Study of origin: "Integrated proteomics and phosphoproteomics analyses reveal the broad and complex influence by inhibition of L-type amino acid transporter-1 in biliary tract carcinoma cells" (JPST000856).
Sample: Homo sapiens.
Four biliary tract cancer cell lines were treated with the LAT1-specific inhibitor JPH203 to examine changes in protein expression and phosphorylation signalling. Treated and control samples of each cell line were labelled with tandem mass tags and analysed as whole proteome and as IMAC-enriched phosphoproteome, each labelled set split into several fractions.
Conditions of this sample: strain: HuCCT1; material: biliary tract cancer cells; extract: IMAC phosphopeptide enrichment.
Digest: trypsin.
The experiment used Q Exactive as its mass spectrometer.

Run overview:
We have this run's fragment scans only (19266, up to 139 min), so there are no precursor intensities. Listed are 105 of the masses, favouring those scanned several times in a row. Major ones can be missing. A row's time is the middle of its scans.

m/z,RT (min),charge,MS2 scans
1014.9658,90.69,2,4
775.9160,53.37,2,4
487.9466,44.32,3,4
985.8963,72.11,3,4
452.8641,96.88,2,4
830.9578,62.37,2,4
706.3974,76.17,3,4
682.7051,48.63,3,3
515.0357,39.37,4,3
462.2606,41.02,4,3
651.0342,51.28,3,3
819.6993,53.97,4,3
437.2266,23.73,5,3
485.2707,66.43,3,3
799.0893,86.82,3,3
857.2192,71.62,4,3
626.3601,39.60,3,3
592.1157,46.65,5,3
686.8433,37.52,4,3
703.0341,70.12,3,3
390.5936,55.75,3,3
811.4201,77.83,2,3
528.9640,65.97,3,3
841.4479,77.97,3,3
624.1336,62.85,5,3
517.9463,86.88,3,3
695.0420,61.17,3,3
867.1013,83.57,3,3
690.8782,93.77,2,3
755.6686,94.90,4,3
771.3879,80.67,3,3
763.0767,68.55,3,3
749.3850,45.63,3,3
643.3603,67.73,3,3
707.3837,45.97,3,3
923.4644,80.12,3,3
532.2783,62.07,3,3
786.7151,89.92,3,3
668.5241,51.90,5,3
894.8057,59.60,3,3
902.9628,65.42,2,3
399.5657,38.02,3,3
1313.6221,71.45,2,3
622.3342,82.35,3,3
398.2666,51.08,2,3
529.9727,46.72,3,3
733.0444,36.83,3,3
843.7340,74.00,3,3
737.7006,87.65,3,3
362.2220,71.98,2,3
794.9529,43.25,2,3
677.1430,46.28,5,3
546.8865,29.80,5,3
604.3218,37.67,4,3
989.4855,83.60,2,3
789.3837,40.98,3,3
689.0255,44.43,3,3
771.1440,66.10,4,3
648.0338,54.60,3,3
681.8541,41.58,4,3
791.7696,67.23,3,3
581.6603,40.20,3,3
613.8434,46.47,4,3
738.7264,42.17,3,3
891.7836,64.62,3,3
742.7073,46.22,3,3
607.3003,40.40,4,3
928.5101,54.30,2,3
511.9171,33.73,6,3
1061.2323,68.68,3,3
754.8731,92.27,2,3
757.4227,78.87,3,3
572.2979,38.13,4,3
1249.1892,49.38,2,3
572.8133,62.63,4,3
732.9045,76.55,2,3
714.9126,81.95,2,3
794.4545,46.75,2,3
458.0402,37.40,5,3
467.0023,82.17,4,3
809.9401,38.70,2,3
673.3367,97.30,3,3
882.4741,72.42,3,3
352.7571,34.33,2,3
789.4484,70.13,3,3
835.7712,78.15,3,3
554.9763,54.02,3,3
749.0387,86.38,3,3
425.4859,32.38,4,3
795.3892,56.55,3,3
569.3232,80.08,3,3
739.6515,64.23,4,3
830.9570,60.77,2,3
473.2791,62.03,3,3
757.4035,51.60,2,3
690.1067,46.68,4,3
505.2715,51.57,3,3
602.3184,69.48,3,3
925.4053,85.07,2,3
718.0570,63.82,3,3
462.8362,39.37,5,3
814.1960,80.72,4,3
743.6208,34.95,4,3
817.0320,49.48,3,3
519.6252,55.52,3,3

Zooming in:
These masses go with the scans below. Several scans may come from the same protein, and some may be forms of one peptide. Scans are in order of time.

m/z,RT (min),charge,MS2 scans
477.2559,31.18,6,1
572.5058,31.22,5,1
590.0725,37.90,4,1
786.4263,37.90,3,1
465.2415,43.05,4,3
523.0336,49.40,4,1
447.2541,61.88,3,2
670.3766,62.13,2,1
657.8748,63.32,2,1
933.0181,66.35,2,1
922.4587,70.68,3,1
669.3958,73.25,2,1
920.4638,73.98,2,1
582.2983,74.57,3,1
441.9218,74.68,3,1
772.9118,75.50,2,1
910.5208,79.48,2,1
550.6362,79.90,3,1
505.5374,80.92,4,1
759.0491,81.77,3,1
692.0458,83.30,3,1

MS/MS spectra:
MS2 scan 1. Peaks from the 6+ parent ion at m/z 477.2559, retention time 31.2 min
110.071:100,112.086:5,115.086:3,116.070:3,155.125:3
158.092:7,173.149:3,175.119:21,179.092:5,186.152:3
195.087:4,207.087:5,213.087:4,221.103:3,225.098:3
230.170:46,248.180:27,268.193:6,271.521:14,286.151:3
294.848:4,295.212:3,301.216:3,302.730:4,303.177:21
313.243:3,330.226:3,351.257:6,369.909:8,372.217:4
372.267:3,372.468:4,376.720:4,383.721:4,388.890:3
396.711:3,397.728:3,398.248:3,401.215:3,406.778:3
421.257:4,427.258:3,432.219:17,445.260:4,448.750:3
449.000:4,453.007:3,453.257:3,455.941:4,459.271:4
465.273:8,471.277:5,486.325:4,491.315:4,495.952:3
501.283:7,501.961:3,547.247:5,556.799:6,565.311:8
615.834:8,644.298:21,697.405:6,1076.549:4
Ions assigned: 110.071 = imm(H) | 112.086 = imm(R-NH3) | 158.092 = y1-NH3 | 175.119 = y1 | 195.087 = internal-HG | 207.087 = internal-SH-H2O | 213.087 = internal-PD | 225.098 = internal-SH | 230.170 = tag ion | 286.151 = y2-NH3 | 303.177 = y2 | 372.267 = b2++ | 406.778 = b3-H3PO4++ | 432.219 = y3 | 486.325 = internal-QK(tmt) | 501.283 = y6++ | 547.247 = y4 | 556.799 = y7-NH3++ | 565.311 = y7++ | 615.834 = y8++ | 644.298 = y5 | 697.405 = b9-H3PO4++
What it could be:
1. (tmt)-K(tmt)RS(ph)VSHGSNHTQK(tmt)PDEQR - 65%
2. (tmt)-K(tmt)RSVS(ph)HGSNHTQK(tmt)PDEQR - 15%
3. (tmt)-K(tmt)RSVSHGS(ph)NHTQK(tmt)PDEQR - 15%
From: Protein PRRC2C (PRRC2C, Q9Y520)

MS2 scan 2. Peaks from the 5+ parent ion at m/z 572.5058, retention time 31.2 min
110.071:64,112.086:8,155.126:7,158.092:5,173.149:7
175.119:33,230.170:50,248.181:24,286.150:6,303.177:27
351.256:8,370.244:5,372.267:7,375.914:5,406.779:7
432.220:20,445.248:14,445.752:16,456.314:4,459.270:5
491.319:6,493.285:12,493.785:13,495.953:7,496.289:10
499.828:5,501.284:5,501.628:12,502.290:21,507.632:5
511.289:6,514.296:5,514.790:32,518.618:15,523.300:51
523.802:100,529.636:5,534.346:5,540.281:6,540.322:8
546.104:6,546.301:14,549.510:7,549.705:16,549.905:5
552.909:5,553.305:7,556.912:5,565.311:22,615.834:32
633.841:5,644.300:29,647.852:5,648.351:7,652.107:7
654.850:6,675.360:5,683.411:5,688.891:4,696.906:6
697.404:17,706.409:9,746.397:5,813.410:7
Ions assigned: 110.071 = imm(H) | 112.086 = imm(R-NH3) | 158.092 = y1-NH3 | 175.119 = y1 | 230.170 = tag ion | 286.150 = y2-NH3 | 303.177 = y2 | 372.267 = b2++ | 406.779 = b3-H3PO4++ | 432.220 = y3 | 456.314 = b4-H3PO4++ | 499.828 = b5-H3PO4++ | 501.284 = y6++ | 552.909 = precursor-H3PO4^5 | 565.311 = y7++ | 615.834 = y8++ | 644.300 = y5 | 675.360 = y9-H2O++ | 697.404 = b9-H3PO4++ | 746.397 = b9++ | 813.410 = y12++
What it could be:
1. (tmt)-K(tmt)RS(ph)VSHGSNHTQK(tmt)PDEQR - 95%
From: Protein PRRC2C (PRRC2C, Q9Y520)

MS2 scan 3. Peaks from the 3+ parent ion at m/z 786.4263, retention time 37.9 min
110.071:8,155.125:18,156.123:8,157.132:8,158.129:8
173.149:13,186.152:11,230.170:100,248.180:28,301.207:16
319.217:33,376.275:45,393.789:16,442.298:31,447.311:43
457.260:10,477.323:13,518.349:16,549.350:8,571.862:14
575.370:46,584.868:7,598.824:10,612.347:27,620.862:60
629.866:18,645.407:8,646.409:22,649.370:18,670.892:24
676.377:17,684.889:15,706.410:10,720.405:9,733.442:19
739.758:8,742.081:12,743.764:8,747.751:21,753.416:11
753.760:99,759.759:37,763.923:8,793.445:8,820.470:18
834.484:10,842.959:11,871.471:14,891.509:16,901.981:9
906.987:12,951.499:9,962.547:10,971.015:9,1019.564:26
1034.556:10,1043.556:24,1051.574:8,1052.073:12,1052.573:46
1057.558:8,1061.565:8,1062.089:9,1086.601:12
Ions assigned: 230.170 = tag ion | 376.275 = y1 | 442.298 = b4-H3PO4++ | 447.311 = y2 | 518.349 = y3 | 575.370 = y4 | 620.862 = b8-H3PO4++ | 646.409 = y5 | 649.370 = b9-H3PO4++ | 684.889 = b10-H3PO4++ | 720.405 = b11-H3PO4++ | 733.442 = y6 | 753.760 = precursor-H3PO4+++ | 763.923 = b12-H3PO4++ | 820.470 = y7 | 842.959 = b14-H3PO4++ | 871.471 = b15-H3PO4++ | 891.509 = y8 | 906.987 = b16-H3PO4++ | 962.547 = y9 | 1019.564 = y10
What it could be:
1. (tmt)-RK(tmt)AS(ph)GGQDGAASSAGAAK(tmt) - 99%
From: Nucleolar pre-ribosomal-associated protein 1 (URB1, O60287)

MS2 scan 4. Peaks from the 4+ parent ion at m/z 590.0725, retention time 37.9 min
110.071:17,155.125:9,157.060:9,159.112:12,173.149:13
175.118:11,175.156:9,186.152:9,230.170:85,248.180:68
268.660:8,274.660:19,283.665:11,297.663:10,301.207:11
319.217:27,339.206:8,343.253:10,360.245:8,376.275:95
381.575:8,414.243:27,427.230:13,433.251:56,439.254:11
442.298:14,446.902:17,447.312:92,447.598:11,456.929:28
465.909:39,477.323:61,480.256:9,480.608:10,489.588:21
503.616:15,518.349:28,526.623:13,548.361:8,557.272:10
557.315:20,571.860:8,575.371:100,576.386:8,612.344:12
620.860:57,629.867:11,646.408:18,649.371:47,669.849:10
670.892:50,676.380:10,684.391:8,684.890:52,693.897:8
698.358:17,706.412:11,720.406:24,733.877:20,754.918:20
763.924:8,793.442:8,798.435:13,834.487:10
The same neutral mass as scan 3, in a different charge state and at about the same time. Recurring here: that scan's y1, y2, y3, y4 and y5.
Ions assigned: 230.170 = tag ion | 376.275 = y1 | 442.298 = b4-H3PO4++ | 446.902 = b8+++ | 447.312 = y2 | 465.909 = b9+++ | 489.588 = b10+++ | 518.349 = y3 | 575.371 = y4 | 620.860 = b8-H3PO4++ | 646.408 = y5 | 649.371 = b9-H3PO4++ | 669.849 = b8++ | 684.890 = b10-H3PO4++ | 698.358 = b9++ | 720.406 = b11-H3PO4++ | 733.877 = b10++ | 763.924 = b12-H3PO4++
What it could be:
1. (tmt)-RK(tmt)AS(ph)GGQDGAASSAGAAK(tmt) - 90%
From: Nucleolar pre-ribosomal-associated protein 1 (URB1, O60287)

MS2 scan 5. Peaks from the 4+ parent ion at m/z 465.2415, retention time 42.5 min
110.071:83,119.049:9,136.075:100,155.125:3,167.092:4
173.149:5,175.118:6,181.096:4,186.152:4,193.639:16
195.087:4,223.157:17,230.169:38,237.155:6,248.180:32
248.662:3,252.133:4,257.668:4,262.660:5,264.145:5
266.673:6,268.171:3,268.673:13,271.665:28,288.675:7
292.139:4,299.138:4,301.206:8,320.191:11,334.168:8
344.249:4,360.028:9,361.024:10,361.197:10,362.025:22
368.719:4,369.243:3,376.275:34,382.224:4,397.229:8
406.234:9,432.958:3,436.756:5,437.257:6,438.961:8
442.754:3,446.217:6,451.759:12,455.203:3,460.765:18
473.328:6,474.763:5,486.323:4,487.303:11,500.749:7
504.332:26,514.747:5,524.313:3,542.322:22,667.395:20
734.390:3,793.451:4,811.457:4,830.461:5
Ions assigned: 110.071 = imm(H) | 136.075 = imm(Y) | 167.092 = internal-GH-CO | 193.639 = b1++ | 195.087 = internal-GH | 230.169 = tag ion | 237.155 = b2++ | 252.133 = internal-PPG | 271.665 = b3-H3PO4++ | 292.139 = internal-PGH | 320.191 = b4-H3PO4++ | 368.719 = b5-H3PO4++ | 376.275 = y1 | 397.229 = b6-H3PO4++ | 446.217 = b6++ | 455.203 = internal-PGHY | 486.323 = y2-H2O | 487.303 = y2-NH3 | 504.332 = y2 | 514.747 = b7++ | 542.322 = b3-H3PO4 | 667.395 = y3 | 793.451 = b6-H3PO4 | 830.461 = y4
What it could be:
1. (tmt)-RSS(ph)PPGHYYQK(tmt) - 95%
From: OCIA domain-containing protein 1 (OCIAD1, Q9NX40)

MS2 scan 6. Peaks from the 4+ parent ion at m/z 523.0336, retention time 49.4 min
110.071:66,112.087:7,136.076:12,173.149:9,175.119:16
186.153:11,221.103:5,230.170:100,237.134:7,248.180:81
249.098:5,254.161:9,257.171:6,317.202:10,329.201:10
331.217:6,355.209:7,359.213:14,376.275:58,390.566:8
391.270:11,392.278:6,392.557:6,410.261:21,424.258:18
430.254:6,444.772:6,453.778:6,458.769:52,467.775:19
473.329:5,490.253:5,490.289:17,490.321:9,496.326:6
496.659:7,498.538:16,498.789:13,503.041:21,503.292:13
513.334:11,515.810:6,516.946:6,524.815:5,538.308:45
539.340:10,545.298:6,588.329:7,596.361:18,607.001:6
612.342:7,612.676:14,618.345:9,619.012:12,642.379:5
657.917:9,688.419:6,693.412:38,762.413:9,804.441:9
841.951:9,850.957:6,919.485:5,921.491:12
Ions assigned: no assignments
What it could be: no peptide assigned

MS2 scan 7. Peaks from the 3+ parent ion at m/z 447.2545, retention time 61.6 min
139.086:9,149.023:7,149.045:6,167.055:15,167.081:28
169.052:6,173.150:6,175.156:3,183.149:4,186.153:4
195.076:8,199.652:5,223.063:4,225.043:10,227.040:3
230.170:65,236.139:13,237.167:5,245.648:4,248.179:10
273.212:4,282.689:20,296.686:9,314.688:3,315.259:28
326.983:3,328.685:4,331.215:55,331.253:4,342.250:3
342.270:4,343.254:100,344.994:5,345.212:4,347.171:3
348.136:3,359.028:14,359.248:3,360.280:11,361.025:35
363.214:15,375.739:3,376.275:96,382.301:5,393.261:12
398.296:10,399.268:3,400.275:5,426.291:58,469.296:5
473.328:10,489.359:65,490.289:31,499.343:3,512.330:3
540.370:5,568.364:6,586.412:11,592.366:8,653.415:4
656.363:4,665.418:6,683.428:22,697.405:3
Ions assigned: 230.170 = tag ion | 315.259 = a1 | 343.254 = b1 | 359.248 = y1-NH3 | 376.275 = y1 | 426.291 = b2-CH4SO | 489.359 = y2 | 490.289 = b2 | 586.412 = y3 | 656.363 = b4-H3PO4
What it could be:
1. (tmt)-LM(ox)PS(ph)PLK(tmt) - 98%
From: Kinesin-like protein KIF18A (KIF18A, Q8NI77)

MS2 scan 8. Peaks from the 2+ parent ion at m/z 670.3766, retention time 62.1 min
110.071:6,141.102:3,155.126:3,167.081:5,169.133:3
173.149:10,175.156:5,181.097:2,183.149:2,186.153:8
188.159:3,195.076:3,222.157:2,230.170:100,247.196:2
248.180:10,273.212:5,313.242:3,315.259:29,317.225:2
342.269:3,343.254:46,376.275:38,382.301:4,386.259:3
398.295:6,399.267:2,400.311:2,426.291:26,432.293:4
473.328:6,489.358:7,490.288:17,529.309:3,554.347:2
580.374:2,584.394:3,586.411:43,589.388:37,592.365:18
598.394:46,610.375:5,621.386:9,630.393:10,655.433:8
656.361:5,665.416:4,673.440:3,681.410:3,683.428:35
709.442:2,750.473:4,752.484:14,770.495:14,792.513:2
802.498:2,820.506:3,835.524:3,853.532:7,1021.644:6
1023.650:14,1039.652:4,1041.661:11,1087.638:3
Same neutral mass as scan 7, at another charge. Shared peaks include scan 7's b1, b2, y1, y2 and y3.
Ions assigned: 230.170 = tag ion | 315.259 = a1 | 343.254 = b1 | 376.275 = y1 | 426.291 = b2-CH4SO | 489.358 = y2 | 490.288 = b2 | 586.411 = y3 | 621.386 = precursor-H3PO4++ | 655.433 = y4-H3PO4 | 656.361 = b4-H3PO4 | 752.484 = y5-H3PO4
What it could be:
1. (tmt)-LM(ox)PS(ph)PLK(tmt) - 99%
From: Kinesin-like protein KIF18A (KIF18A, Q8NI77)

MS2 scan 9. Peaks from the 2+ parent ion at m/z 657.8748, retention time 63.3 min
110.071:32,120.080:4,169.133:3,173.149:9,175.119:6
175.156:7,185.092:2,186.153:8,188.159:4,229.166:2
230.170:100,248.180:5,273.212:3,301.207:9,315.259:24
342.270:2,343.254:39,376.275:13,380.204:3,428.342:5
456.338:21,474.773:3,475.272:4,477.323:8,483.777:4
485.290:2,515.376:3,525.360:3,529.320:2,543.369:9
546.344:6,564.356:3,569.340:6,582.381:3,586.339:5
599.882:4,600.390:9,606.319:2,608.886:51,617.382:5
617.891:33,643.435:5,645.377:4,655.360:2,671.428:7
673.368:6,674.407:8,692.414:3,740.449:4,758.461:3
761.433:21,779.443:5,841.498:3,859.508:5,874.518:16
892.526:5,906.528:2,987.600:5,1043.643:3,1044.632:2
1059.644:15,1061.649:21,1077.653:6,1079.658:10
Ions assigned: 230.170 = tag ion | 315.259 = a1 | 343.254 = b1 | 376.275 = y1 | 428.342 = a2 | 456.338 = b2 | 477.323 = y2 | 515.376 = a3 | 525.360 = b3-H2O | 543.369 = b3 | 546.344 = y3-H3PO4 | 582.381 = b4-H2O | 600.390 = b4 | 608.886 = precursor-H3PO4++ | 617.382 = y4-H3PO4 | 643.435 = a5 | 671.428 = b5 | 674.407 = y5-H3PO4 | 740.449 = b6-H3PO4 | 761.433 = y6-H3PO4 | 841.498 = b7-H3PO4 | 874.518 = y7-H3PO4
What it could be:
1. (tmt)-LLSGAS(ph)TK(tmt) - 90%
2. (tmt)-LLSGAST(ph)K(tmt) - 5%
From: E3 ubiquitin-protein ligase SH3RF1 (SH3RF1, Q7Z6J0)

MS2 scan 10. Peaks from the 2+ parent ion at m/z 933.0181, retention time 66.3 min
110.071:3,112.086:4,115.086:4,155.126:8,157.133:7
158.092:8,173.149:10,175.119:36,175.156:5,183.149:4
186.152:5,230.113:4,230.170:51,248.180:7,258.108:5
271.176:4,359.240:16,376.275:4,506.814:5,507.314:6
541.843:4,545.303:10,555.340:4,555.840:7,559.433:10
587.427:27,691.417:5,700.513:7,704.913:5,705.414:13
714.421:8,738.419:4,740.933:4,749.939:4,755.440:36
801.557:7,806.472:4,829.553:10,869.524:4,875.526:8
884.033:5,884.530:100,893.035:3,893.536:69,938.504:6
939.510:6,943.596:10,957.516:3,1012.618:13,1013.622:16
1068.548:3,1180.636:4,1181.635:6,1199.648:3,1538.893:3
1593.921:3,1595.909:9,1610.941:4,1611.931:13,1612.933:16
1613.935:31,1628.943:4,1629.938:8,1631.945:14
Ions assigned: 112.086 = imm(R-NH3) | 158.092 = y1-NH3 | 175.119 = y1 | 230.170 = tag ion | 258.108 = internal-GEA | 271.176 = y2-NH3 | 359.240 = y3 | 545.303 = y5 | 555.340 = b6-H3PO4++ | 559.433 = a1 | 587.427 = b1 | 700.513 = b2 | 704.913 = b9-H3PO4++ | 738.419 = y7-NH3 | 755.440 = y7 | 801.557 = a3 | 829.553 = b3 | 884.033 = precursor-H3PO4++ | 938.504 = y9-H3PO4 | 939.510 = y9-H3PO4 isotope | 943.596 = b4 | 1012.618 = b5-H3PO4 | 1013.622 = b5-H3PO4 isotope | 1180.636 = y11-H3PO4
What it could be:
1. (tmt)-K(tmt)LENS(ph)PLGEALR - 99%
From: OCIA domain-containing protein 1 (OCIAD1, Q9NX40)

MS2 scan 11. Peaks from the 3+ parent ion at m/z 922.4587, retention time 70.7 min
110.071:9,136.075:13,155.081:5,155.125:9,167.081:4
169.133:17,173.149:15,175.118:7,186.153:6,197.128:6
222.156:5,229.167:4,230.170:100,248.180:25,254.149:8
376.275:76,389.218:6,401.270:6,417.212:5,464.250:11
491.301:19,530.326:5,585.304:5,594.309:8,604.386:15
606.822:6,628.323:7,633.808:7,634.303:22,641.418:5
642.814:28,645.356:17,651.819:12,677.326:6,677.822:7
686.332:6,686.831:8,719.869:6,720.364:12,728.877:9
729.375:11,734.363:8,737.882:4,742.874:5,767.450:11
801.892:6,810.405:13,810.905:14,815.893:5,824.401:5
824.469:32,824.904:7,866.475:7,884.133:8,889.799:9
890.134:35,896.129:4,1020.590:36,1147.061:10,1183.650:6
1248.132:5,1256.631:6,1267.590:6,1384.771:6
Ions assigned: 136.075 = imm(Y) | 169.133 = internal-PV-CO | 197.128 = internal-PV | 230.170 = tag ion | 254.149 = internal-PVG | 376.275 = y1 | 417.212 = internal-YPVG | 464.250 = b7-H3PO4++ | 491.301 = y2 | 530.326 = b3 | 585.304 = b10-H3PO4++ | 604.386 = y3 | 628.323 = b4-NH3 | 642.814 = b11-H3PO4++ | 645.356 = b4 | 686.332 = b12-H3PO4++ | 686.831 = b12-H3PO4++ isotope | 742.874 = b13-H3PO4++ | 767.450 = y4 | 824.401 = b14-H3PO4++ | 824.469 = y5 | 824.904 = b14-H3PO4++ isotope | 889.799 = precursor-H3PO4+++ | 1020.590 = y7 | 1183.650 = y8 | 1267.590 = b10
What it could be:
1. (tmt)-GRSDRGS(ph)GQGDSLYPVGYLDK(tmt) - 90%
2. (tmt)-GRSDRGSGQGDS(ph)LYPVGYLDK(tmt) - 5%
From: ER membrane protein complex subunit 4 (EMC4, Q5J8M3)

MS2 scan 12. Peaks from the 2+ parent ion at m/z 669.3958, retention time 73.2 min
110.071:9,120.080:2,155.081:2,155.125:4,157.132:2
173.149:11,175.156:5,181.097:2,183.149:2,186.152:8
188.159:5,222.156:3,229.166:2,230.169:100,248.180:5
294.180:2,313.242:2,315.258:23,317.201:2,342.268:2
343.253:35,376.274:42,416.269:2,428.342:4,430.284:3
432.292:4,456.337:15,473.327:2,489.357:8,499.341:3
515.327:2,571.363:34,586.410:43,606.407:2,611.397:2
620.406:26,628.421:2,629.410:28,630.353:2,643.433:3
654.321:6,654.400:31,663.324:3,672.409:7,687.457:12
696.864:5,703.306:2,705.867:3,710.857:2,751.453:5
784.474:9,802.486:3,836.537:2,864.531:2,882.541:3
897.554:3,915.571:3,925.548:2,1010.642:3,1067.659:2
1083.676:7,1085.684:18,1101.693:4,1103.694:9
Ions assigned: 230.169 = tag ion | 315.258 = a1 | 343.253 = b1 | 376.274 = y1 | 428.342 = a2 | 456.337 = b2 | 489.357 = y2 | 571.363 = b3 | 586.410 = y3 | 620.406 = precursor-H3PO4++ | 654.400 = b4-H3PO4 | 751.453 = b5-H3PO4 | 784.474 = y5-H3PO4 | 864.531 = b6-H3PO4 | 897.554 = y6-H3PO4
What it could be:
1. (tmt)-LLDT(ph)PIK(tmt) - 99%
From: Methylcytosine dioxygenase TET2 (TET2, Q6N021)

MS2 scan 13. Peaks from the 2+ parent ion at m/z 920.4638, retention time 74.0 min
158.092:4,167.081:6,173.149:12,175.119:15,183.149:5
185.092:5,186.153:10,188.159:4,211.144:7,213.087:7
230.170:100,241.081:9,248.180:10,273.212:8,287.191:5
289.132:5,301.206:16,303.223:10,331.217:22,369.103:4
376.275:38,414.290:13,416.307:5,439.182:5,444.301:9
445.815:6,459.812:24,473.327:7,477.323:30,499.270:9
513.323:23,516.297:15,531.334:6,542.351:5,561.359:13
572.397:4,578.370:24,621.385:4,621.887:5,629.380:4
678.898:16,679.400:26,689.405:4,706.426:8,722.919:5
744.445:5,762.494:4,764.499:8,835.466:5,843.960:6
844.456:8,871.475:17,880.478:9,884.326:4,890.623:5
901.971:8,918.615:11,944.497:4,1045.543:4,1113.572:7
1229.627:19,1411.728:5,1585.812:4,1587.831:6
Ions assigned: 158.092 = y1-NH3 | 175.119 = y1 | 230.170 = tag ion | 289.132 = y2-NH3 | 303.223 = a1 | 331.217 = b1 | 416.307 = a2 | 444.301 = b2 | 499.270 = y4-NH3 | 513.323 = b3-H3PO4 | 516.297 = y4 | 629.380 = y5 | 871.475 = precursor-H3PO4++ | 944.497 = y8 | 1045.543 = y9 | 1113.572 = b9-H3PO4 | 1229.627 = y11 | 1411.728 = y13-H3PO4
What it could be:
1. (tmt)-TIS(ph)PSTSNNIPLMR - 95%
From: Serine/threonine-protein kinase D1 (PRKD1, Q15139) (or a close relative)

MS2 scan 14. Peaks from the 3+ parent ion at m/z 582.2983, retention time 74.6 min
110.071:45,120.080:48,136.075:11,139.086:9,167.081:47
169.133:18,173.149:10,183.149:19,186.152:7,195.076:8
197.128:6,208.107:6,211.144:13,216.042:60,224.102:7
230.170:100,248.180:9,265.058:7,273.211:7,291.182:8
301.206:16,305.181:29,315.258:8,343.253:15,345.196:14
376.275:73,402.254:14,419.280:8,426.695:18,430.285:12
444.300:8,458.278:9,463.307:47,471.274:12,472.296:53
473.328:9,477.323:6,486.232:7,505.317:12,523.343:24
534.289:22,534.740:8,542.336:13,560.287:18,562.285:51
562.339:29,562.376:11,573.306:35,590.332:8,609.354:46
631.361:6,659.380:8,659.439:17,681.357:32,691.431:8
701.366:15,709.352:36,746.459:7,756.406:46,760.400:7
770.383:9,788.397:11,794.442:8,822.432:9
Ions assigned: 120.080 = imm(F) | 230.170 = tag ion | 273.211 = a1 | 301.206 = b1 | 376.275 = y1 | 402.254 = b2 | 505.317 = y2 | 534.289 = a3 | 562.285 = b3 | 562.339 = y3 | 681.357 = a4 | 709.352 = b4 | 794.442 = a5 | 822.432 = b5
What it could be:
1. (tmt)-ATC(cam)FLPS(ph)PGEK(tmt) - 99%
From: Tensin-4 (TNS4, Q8IZW8)

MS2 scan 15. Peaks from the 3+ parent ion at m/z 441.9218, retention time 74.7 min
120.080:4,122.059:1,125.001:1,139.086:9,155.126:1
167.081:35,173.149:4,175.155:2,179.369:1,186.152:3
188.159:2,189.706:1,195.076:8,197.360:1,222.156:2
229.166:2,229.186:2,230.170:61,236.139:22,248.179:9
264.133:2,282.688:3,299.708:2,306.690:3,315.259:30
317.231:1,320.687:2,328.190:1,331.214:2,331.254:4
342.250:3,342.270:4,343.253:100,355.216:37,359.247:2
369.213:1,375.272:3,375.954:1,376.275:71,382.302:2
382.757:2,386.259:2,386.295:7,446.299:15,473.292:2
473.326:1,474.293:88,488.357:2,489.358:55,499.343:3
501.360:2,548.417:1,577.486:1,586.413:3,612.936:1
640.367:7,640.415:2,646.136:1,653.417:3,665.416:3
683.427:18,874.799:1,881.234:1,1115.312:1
Relative to scan 8, this peptide measures about 16.00 Da lighter. Shared peaks include scan 8's b1, y1, y2 and y3. Moved by the same mass: that scan's b2 to 474.293.
Ions assigned: 230.170 = tag ion | 315.259 = a1 | 343.253 = b1 | 359.247 = y1-NH3 | 376.275 = y1 | 446.299 = a2 | 474.293 = b2 | 489.358 = y2 | 586.413 = y3 | 640.367 = b4-H3PO4
What it could be:
1. (tmt)-LMPS(ph)PLK(tmt) - 98%
From: Kinesin-like protein KIF18A (KIF18A, Q8NI77)

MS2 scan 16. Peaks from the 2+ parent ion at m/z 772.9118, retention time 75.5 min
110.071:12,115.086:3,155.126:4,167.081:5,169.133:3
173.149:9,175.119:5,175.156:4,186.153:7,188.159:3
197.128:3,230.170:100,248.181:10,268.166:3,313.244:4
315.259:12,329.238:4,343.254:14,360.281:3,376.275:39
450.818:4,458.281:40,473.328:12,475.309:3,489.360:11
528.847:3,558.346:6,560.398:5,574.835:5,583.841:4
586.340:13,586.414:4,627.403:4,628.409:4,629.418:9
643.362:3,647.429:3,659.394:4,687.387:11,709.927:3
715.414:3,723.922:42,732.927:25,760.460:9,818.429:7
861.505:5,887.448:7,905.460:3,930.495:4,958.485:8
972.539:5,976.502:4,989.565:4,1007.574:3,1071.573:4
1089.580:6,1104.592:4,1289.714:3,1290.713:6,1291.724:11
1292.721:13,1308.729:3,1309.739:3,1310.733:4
Ions assigned: 230.170 = tag ion | 315.259 = a1 | 343.254 = b1 | 376.275 = y1 | 458.281 = b2 | 489.360 = y2 | 558.346 = a3 | 560.398 = y3 | 586.340 = b3 | 629.418 = y4-H3PO4 | 659.394 = a4 | 687.387 = b4 | 723.922 = precursor-H3PO4++ | 760.460 = y5-H3PO4 | 818.429 = b5 | 861.505 = y6-H3PO4 | 887.448 = b6-H3PO4 | 958.485 = b7-H3PO4 | 989.565 = y7-H3PO4 | 1071.573 = b8-H3PO4 | 1104.592 = y8-H3PO4
What it could be:
1. (tmt)-LDQTMS(ph)ALK(tmt) - 99%
From: SLAIN motif-containing protein 2 (SLAIN2, Q9P270)

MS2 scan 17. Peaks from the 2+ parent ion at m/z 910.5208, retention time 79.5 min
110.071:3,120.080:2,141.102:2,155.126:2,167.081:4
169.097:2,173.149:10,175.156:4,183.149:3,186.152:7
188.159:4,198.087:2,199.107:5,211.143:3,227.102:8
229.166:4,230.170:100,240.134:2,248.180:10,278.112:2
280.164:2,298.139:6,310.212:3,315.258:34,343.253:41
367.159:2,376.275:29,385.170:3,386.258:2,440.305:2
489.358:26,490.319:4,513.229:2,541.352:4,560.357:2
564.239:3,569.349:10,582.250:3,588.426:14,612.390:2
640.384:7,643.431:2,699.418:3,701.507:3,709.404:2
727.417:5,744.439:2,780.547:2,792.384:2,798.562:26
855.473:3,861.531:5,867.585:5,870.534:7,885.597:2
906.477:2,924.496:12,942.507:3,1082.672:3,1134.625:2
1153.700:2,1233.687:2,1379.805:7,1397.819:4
Ions assigned: 183.149 = internal-PL-CO | 199.107 = internal-PE-CO | 211.143 = internal-PL | 227.102 = internal-PE | 230.170 = tag ion | 298.139 = internal-PEA | 310.212 = internal-PLV | 315.258 = a1 | 343.253 = b1 | 376.275 = y1 | 385.170 = internal-PEAS | 440.305 = b2 | 489.358 = y2 | 513.229 = internal-PEASQ | 541.352 = a3 | 569.349 = b3 | 588.426 = y3 | 612.390 = a4 | 640.384 = b4 | 699.418 = a5 | 701.507 = y4 | 709.404 = b5-H2O | 727.417 = b5 | 798.562 = y5 | 855.473 = b6 | 861.531 = precursor-H3PO4++ | 867.585 = y6-H3PO4 | 924.496 = b7-H3PO4 | 1082.672 = y8-H3PO4 | 1134.625 = b9-H3PO4 | 1153.700 = y9-H3PO4 | 1379.805 = y11-H3PO4
What it could be:
1. (tmt)-LPEASQS(ph)PLVLK(tmt) - 99%
From: Metastasis-associated protein MTA1 (MTA1, Q13330)

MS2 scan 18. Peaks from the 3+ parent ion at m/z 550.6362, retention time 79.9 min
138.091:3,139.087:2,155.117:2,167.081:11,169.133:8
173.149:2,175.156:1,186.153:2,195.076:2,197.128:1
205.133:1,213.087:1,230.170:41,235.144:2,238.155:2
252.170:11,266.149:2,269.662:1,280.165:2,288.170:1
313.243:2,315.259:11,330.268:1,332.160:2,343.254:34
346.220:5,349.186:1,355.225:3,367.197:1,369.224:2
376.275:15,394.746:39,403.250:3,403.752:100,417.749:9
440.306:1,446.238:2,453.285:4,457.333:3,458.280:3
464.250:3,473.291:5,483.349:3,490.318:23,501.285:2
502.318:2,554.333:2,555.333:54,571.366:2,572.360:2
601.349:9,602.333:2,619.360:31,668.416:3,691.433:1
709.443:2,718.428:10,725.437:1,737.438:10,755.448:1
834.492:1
Ions assigned: 169.133 = internal-PV-CO | 197.128 = internal-PV | 213.087 = internal-PD | 230.170 = tag ion | 315.259 = a1 | 343.254 = b1 | 376.275 = y1 | 440.306 = b2 | 473.291 = y2-NH3 | 490.318 = y2 | 555.333 = b3 | 601.349 = y3-H2O | 602.333 = y3-NH3 | 619.360 = y3 | 668.416 = b4 | 718.428 = y4 | 737.438 = b5-H3PO4 | 834.492 = b6-H3PO4
What it could be:
1. (tmt)-LPDLS(ph)PVENK(tmt) - 99%
From: Protein PRRC2C (PRRC2C, Q9Y520)

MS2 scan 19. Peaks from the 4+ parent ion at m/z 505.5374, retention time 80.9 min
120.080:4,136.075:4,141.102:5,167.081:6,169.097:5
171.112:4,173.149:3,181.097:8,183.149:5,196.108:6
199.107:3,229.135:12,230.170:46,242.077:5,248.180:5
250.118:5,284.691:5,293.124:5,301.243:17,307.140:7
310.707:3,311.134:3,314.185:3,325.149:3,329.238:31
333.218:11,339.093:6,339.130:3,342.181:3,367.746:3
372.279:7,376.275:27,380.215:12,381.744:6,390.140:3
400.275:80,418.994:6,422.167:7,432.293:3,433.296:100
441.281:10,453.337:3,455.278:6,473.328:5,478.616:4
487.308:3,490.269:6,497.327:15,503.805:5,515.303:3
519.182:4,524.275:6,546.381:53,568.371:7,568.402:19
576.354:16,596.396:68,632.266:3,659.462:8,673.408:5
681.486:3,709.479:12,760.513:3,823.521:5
Ions assigned: 141.102 = internal-AP-CO | 169.097 = internal-AP | 171.112 = internal-LG | 181.097 = internal-PT-H2O | 199.107 = internal-PT | 230.170 = tag ion | 301.243 = a1 | 329.238 = b1 | 372.279 = a2 | 376.275 = y1 | 400.275 = b2 | 433.296 = y2 | 497.327 = b3 | 546.381 = y3 | 568.402 = a4 | 596.396 = b4 | 659.462 = y4 | 681.486 = a5 | 709.479 = b5 | 760.513 = y5 | 823.521 = b6
What it could be:
1. (tmt)-VAPVINN(deam)GS(ph)PTILGK(tmt) - 65%
2. (tmt)-VAPVINNGS(ph)PTILGK(tmt) isolated at M+1 - 20%
From: Metastasis-associated protein MTA1 (MTA1, Q13330)

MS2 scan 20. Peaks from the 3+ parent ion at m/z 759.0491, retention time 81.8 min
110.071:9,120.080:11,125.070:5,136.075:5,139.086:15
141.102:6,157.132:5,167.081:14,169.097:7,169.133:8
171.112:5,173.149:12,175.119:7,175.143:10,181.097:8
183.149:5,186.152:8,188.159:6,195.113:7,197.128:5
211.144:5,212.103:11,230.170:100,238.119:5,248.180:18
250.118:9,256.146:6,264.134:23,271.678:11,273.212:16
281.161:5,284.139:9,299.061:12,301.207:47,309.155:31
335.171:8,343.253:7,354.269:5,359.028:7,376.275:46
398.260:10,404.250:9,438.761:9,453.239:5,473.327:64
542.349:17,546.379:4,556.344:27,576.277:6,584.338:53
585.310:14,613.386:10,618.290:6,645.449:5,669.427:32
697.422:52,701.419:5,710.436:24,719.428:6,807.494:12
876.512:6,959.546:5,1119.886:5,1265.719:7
Ions assigned: 141.102 = internal-PA-CO | 169.097 = internal-PA | 183.149 = internal-IP-CO | 195.113 = internal-PP | 211.144 = internal-IP | 212.103 = internal-PN | 230.170 = tag ion | 256.146 = internal-PW-CO | 271.678 = y3-H3PO4++ | 273.212 = a1 | 284.139 = internal-PW | 301.207 = b1 | 309.155 = internal-PPN | 376.275 = y1 | 398.260 = b2 | 404.250 = y6-H3PO4++ | 453.239 = y6++ | 473.327 = y2 | 542.349 = y3-H3PO4 | 556.344 = a3 | 584.338 = b3 | 613.386 = y4-H3PO4 | 669.427 = a4 | 697.422 = b4 | 710.436 = y5-H3PO4 | 807.494 = y6-H3PO4
What it could be:
1. (tmt)-APWIPPNPTS(ph)PPAS(ph)PK(tmt) - 80%
2. (tmt)-APWIPPNPT(ph)SPPAS(ph)PK(tmt) - 15%
From: Protein moonraker (KIAA0753, Q2KHM9)

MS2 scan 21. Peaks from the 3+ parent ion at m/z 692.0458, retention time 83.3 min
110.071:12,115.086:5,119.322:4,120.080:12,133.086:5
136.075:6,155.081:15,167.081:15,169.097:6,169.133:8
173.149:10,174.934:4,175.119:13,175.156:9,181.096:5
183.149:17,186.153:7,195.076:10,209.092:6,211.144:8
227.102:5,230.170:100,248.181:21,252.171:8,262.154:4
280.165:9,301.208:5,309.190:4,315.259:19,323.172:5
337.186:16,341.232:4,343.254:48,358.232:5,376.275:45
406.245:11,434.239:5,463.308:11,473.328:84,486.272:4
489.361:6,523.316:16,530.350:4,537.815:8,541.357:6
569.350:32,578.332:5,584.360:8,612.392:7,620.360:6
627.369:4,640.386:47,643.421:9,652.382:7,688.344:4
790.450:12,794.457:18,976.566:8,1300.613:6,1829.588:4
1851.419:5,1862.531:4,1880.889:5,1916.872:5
Ions assigned: 155.081 = internal-PG | 169.097 = internal-AP | 183.149 = internal-PL-CO | 209.092 = internal-PE-H2O | 211.144 = internal-PL | 227.102 = internal-PE | 230.170 = tag ion | 315.259 = a1 | 343.254 = b1 | 376.275 = y1 | 473.328 = y2 | 541.357 = a3 | 569.350 = b3 | 584.360 = y3-H2O | 612.392 = a4 | 620.360 = y10-H3PO4++ | 640.386 = b4 | 790.450 = y5 | 794.457 = b6 | 976.566 = b8-H3PO4
What it could be:
1. (tmt)-LPEAPGLS(ph)PLSTEPK(tmt) - 98%
From: DNA polymerase zeta catalytic subunit (REV3L, O60673)

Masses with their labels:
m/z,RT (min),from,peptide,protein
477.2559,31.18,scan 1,(tmt)-K(tmt)RS(ph)VSHGSNHTQK(tmt)PDEQR (site uncertain),PRRC2C
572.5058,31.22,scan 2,(tmt)-K(tmt)RS(ph)VSHGSNHTQK(tmt)PDEQR,PRRC2C
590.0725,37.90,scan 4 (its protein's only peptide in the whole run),(tmt)-RK(tmt)AS(ph)GGQDGAASSAGAAK(tmt),URB1 (rests on one peptide)
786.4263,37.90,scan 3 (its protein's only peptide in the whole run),(tmt)-RK(tmt)AS(ph)GGQDGAASSAGAAK(tmt),URB1 (rests on one peptide)
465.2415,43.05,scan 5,(tmt)-RSS(ph)PPGHYYQK(tmt),OCIAD1
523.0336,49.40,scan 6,unknown,-
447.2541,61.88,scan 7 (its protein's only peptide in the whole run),(tmt)-LM(ox)PS(ph)PLK(tmt),KIF18A (rests on one peptide)
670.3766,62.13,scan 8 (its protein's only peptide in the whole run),(tmt)-LM(ox)PS(ph)PLK(tmt),KIF18A (rests on one peptide)
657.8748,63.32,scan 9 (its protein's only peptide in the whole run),(tmt)-LLSGAS(ph)TK(tmt) (site uncertain),SH3RF1 (rests on one peptide)
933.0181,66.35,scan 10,(tmt)-K(tmt)LENS(ph)PLGEALR,OCIAD1
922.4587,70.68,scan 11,(tmt)-GRSDRGS(ph)GQGDSLYPVGYLDK(tmt) (site uncertain),EMC4
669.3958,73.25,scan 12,(tmt)-LLDT(ph)PIK(tmt),TET2
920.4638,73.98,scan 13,(tmt)-TIS(ph)PSTSNNIPLMR,PRKD1 (or a close relative)
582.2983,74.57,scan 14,(tmt)-ATC(cam)FLPS(ph)PGEK(tmt),TNS4
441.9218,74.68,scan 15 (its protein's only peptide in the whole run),(tmt)-LMPS(ph)PLK(tmt),KIF18A (rests on one peptide)
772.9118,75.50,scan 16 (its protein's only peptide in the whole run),(tmt)-LDQTMS(ph)ALK(tmt),SLAIN2 (rests on one peptide)
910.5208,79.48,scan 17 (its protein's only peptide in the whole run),(tmt)-LPEASQS(ph)PLVLK(tmt),MTA1 (rests on one peptide)
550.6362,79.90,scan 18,(tmt)-LPDLS(ph)PVENK(tmt),PRRC2C
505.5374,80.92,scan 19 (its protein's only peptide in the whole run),(tmt)-VAPVINN(deam)GS(ph)PTILGK(tmt) (uncertain),MTA1 (rests on one peptide)
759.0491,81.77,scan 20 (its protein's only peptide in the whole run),(tmt)-APWIPPNPTS(ph)PPAS(ph)PK(tmt) (site uncertain),KIAA0753 (rests on one peptide)
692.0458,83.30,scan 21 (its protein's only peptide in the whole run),(tmt)-LPEAPGLS(ph)PLSTEPK(tmt),REV3L (rests on one peptide)

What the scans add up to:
- Scans 1, 2 and 18: 2 peptides of Protein PRRC2C (PRRC2C, Q9Y520). These scans cover residues 922-939 and 2101-2110 of its 2896 residues.
- Scans 5 and 10: 2 peptides of OCIA domain-containing protein 1 (OCIAD1, Q9NX40). These scans cover residues 104-115 and 121-131 of its 245 residues.
- Scans 17 and 19: 2 peptides of Metastasis-associated protein MTA1 (MTA1, Q13330). These scans cover residues 516-527 and 568-582 of its 715 residues.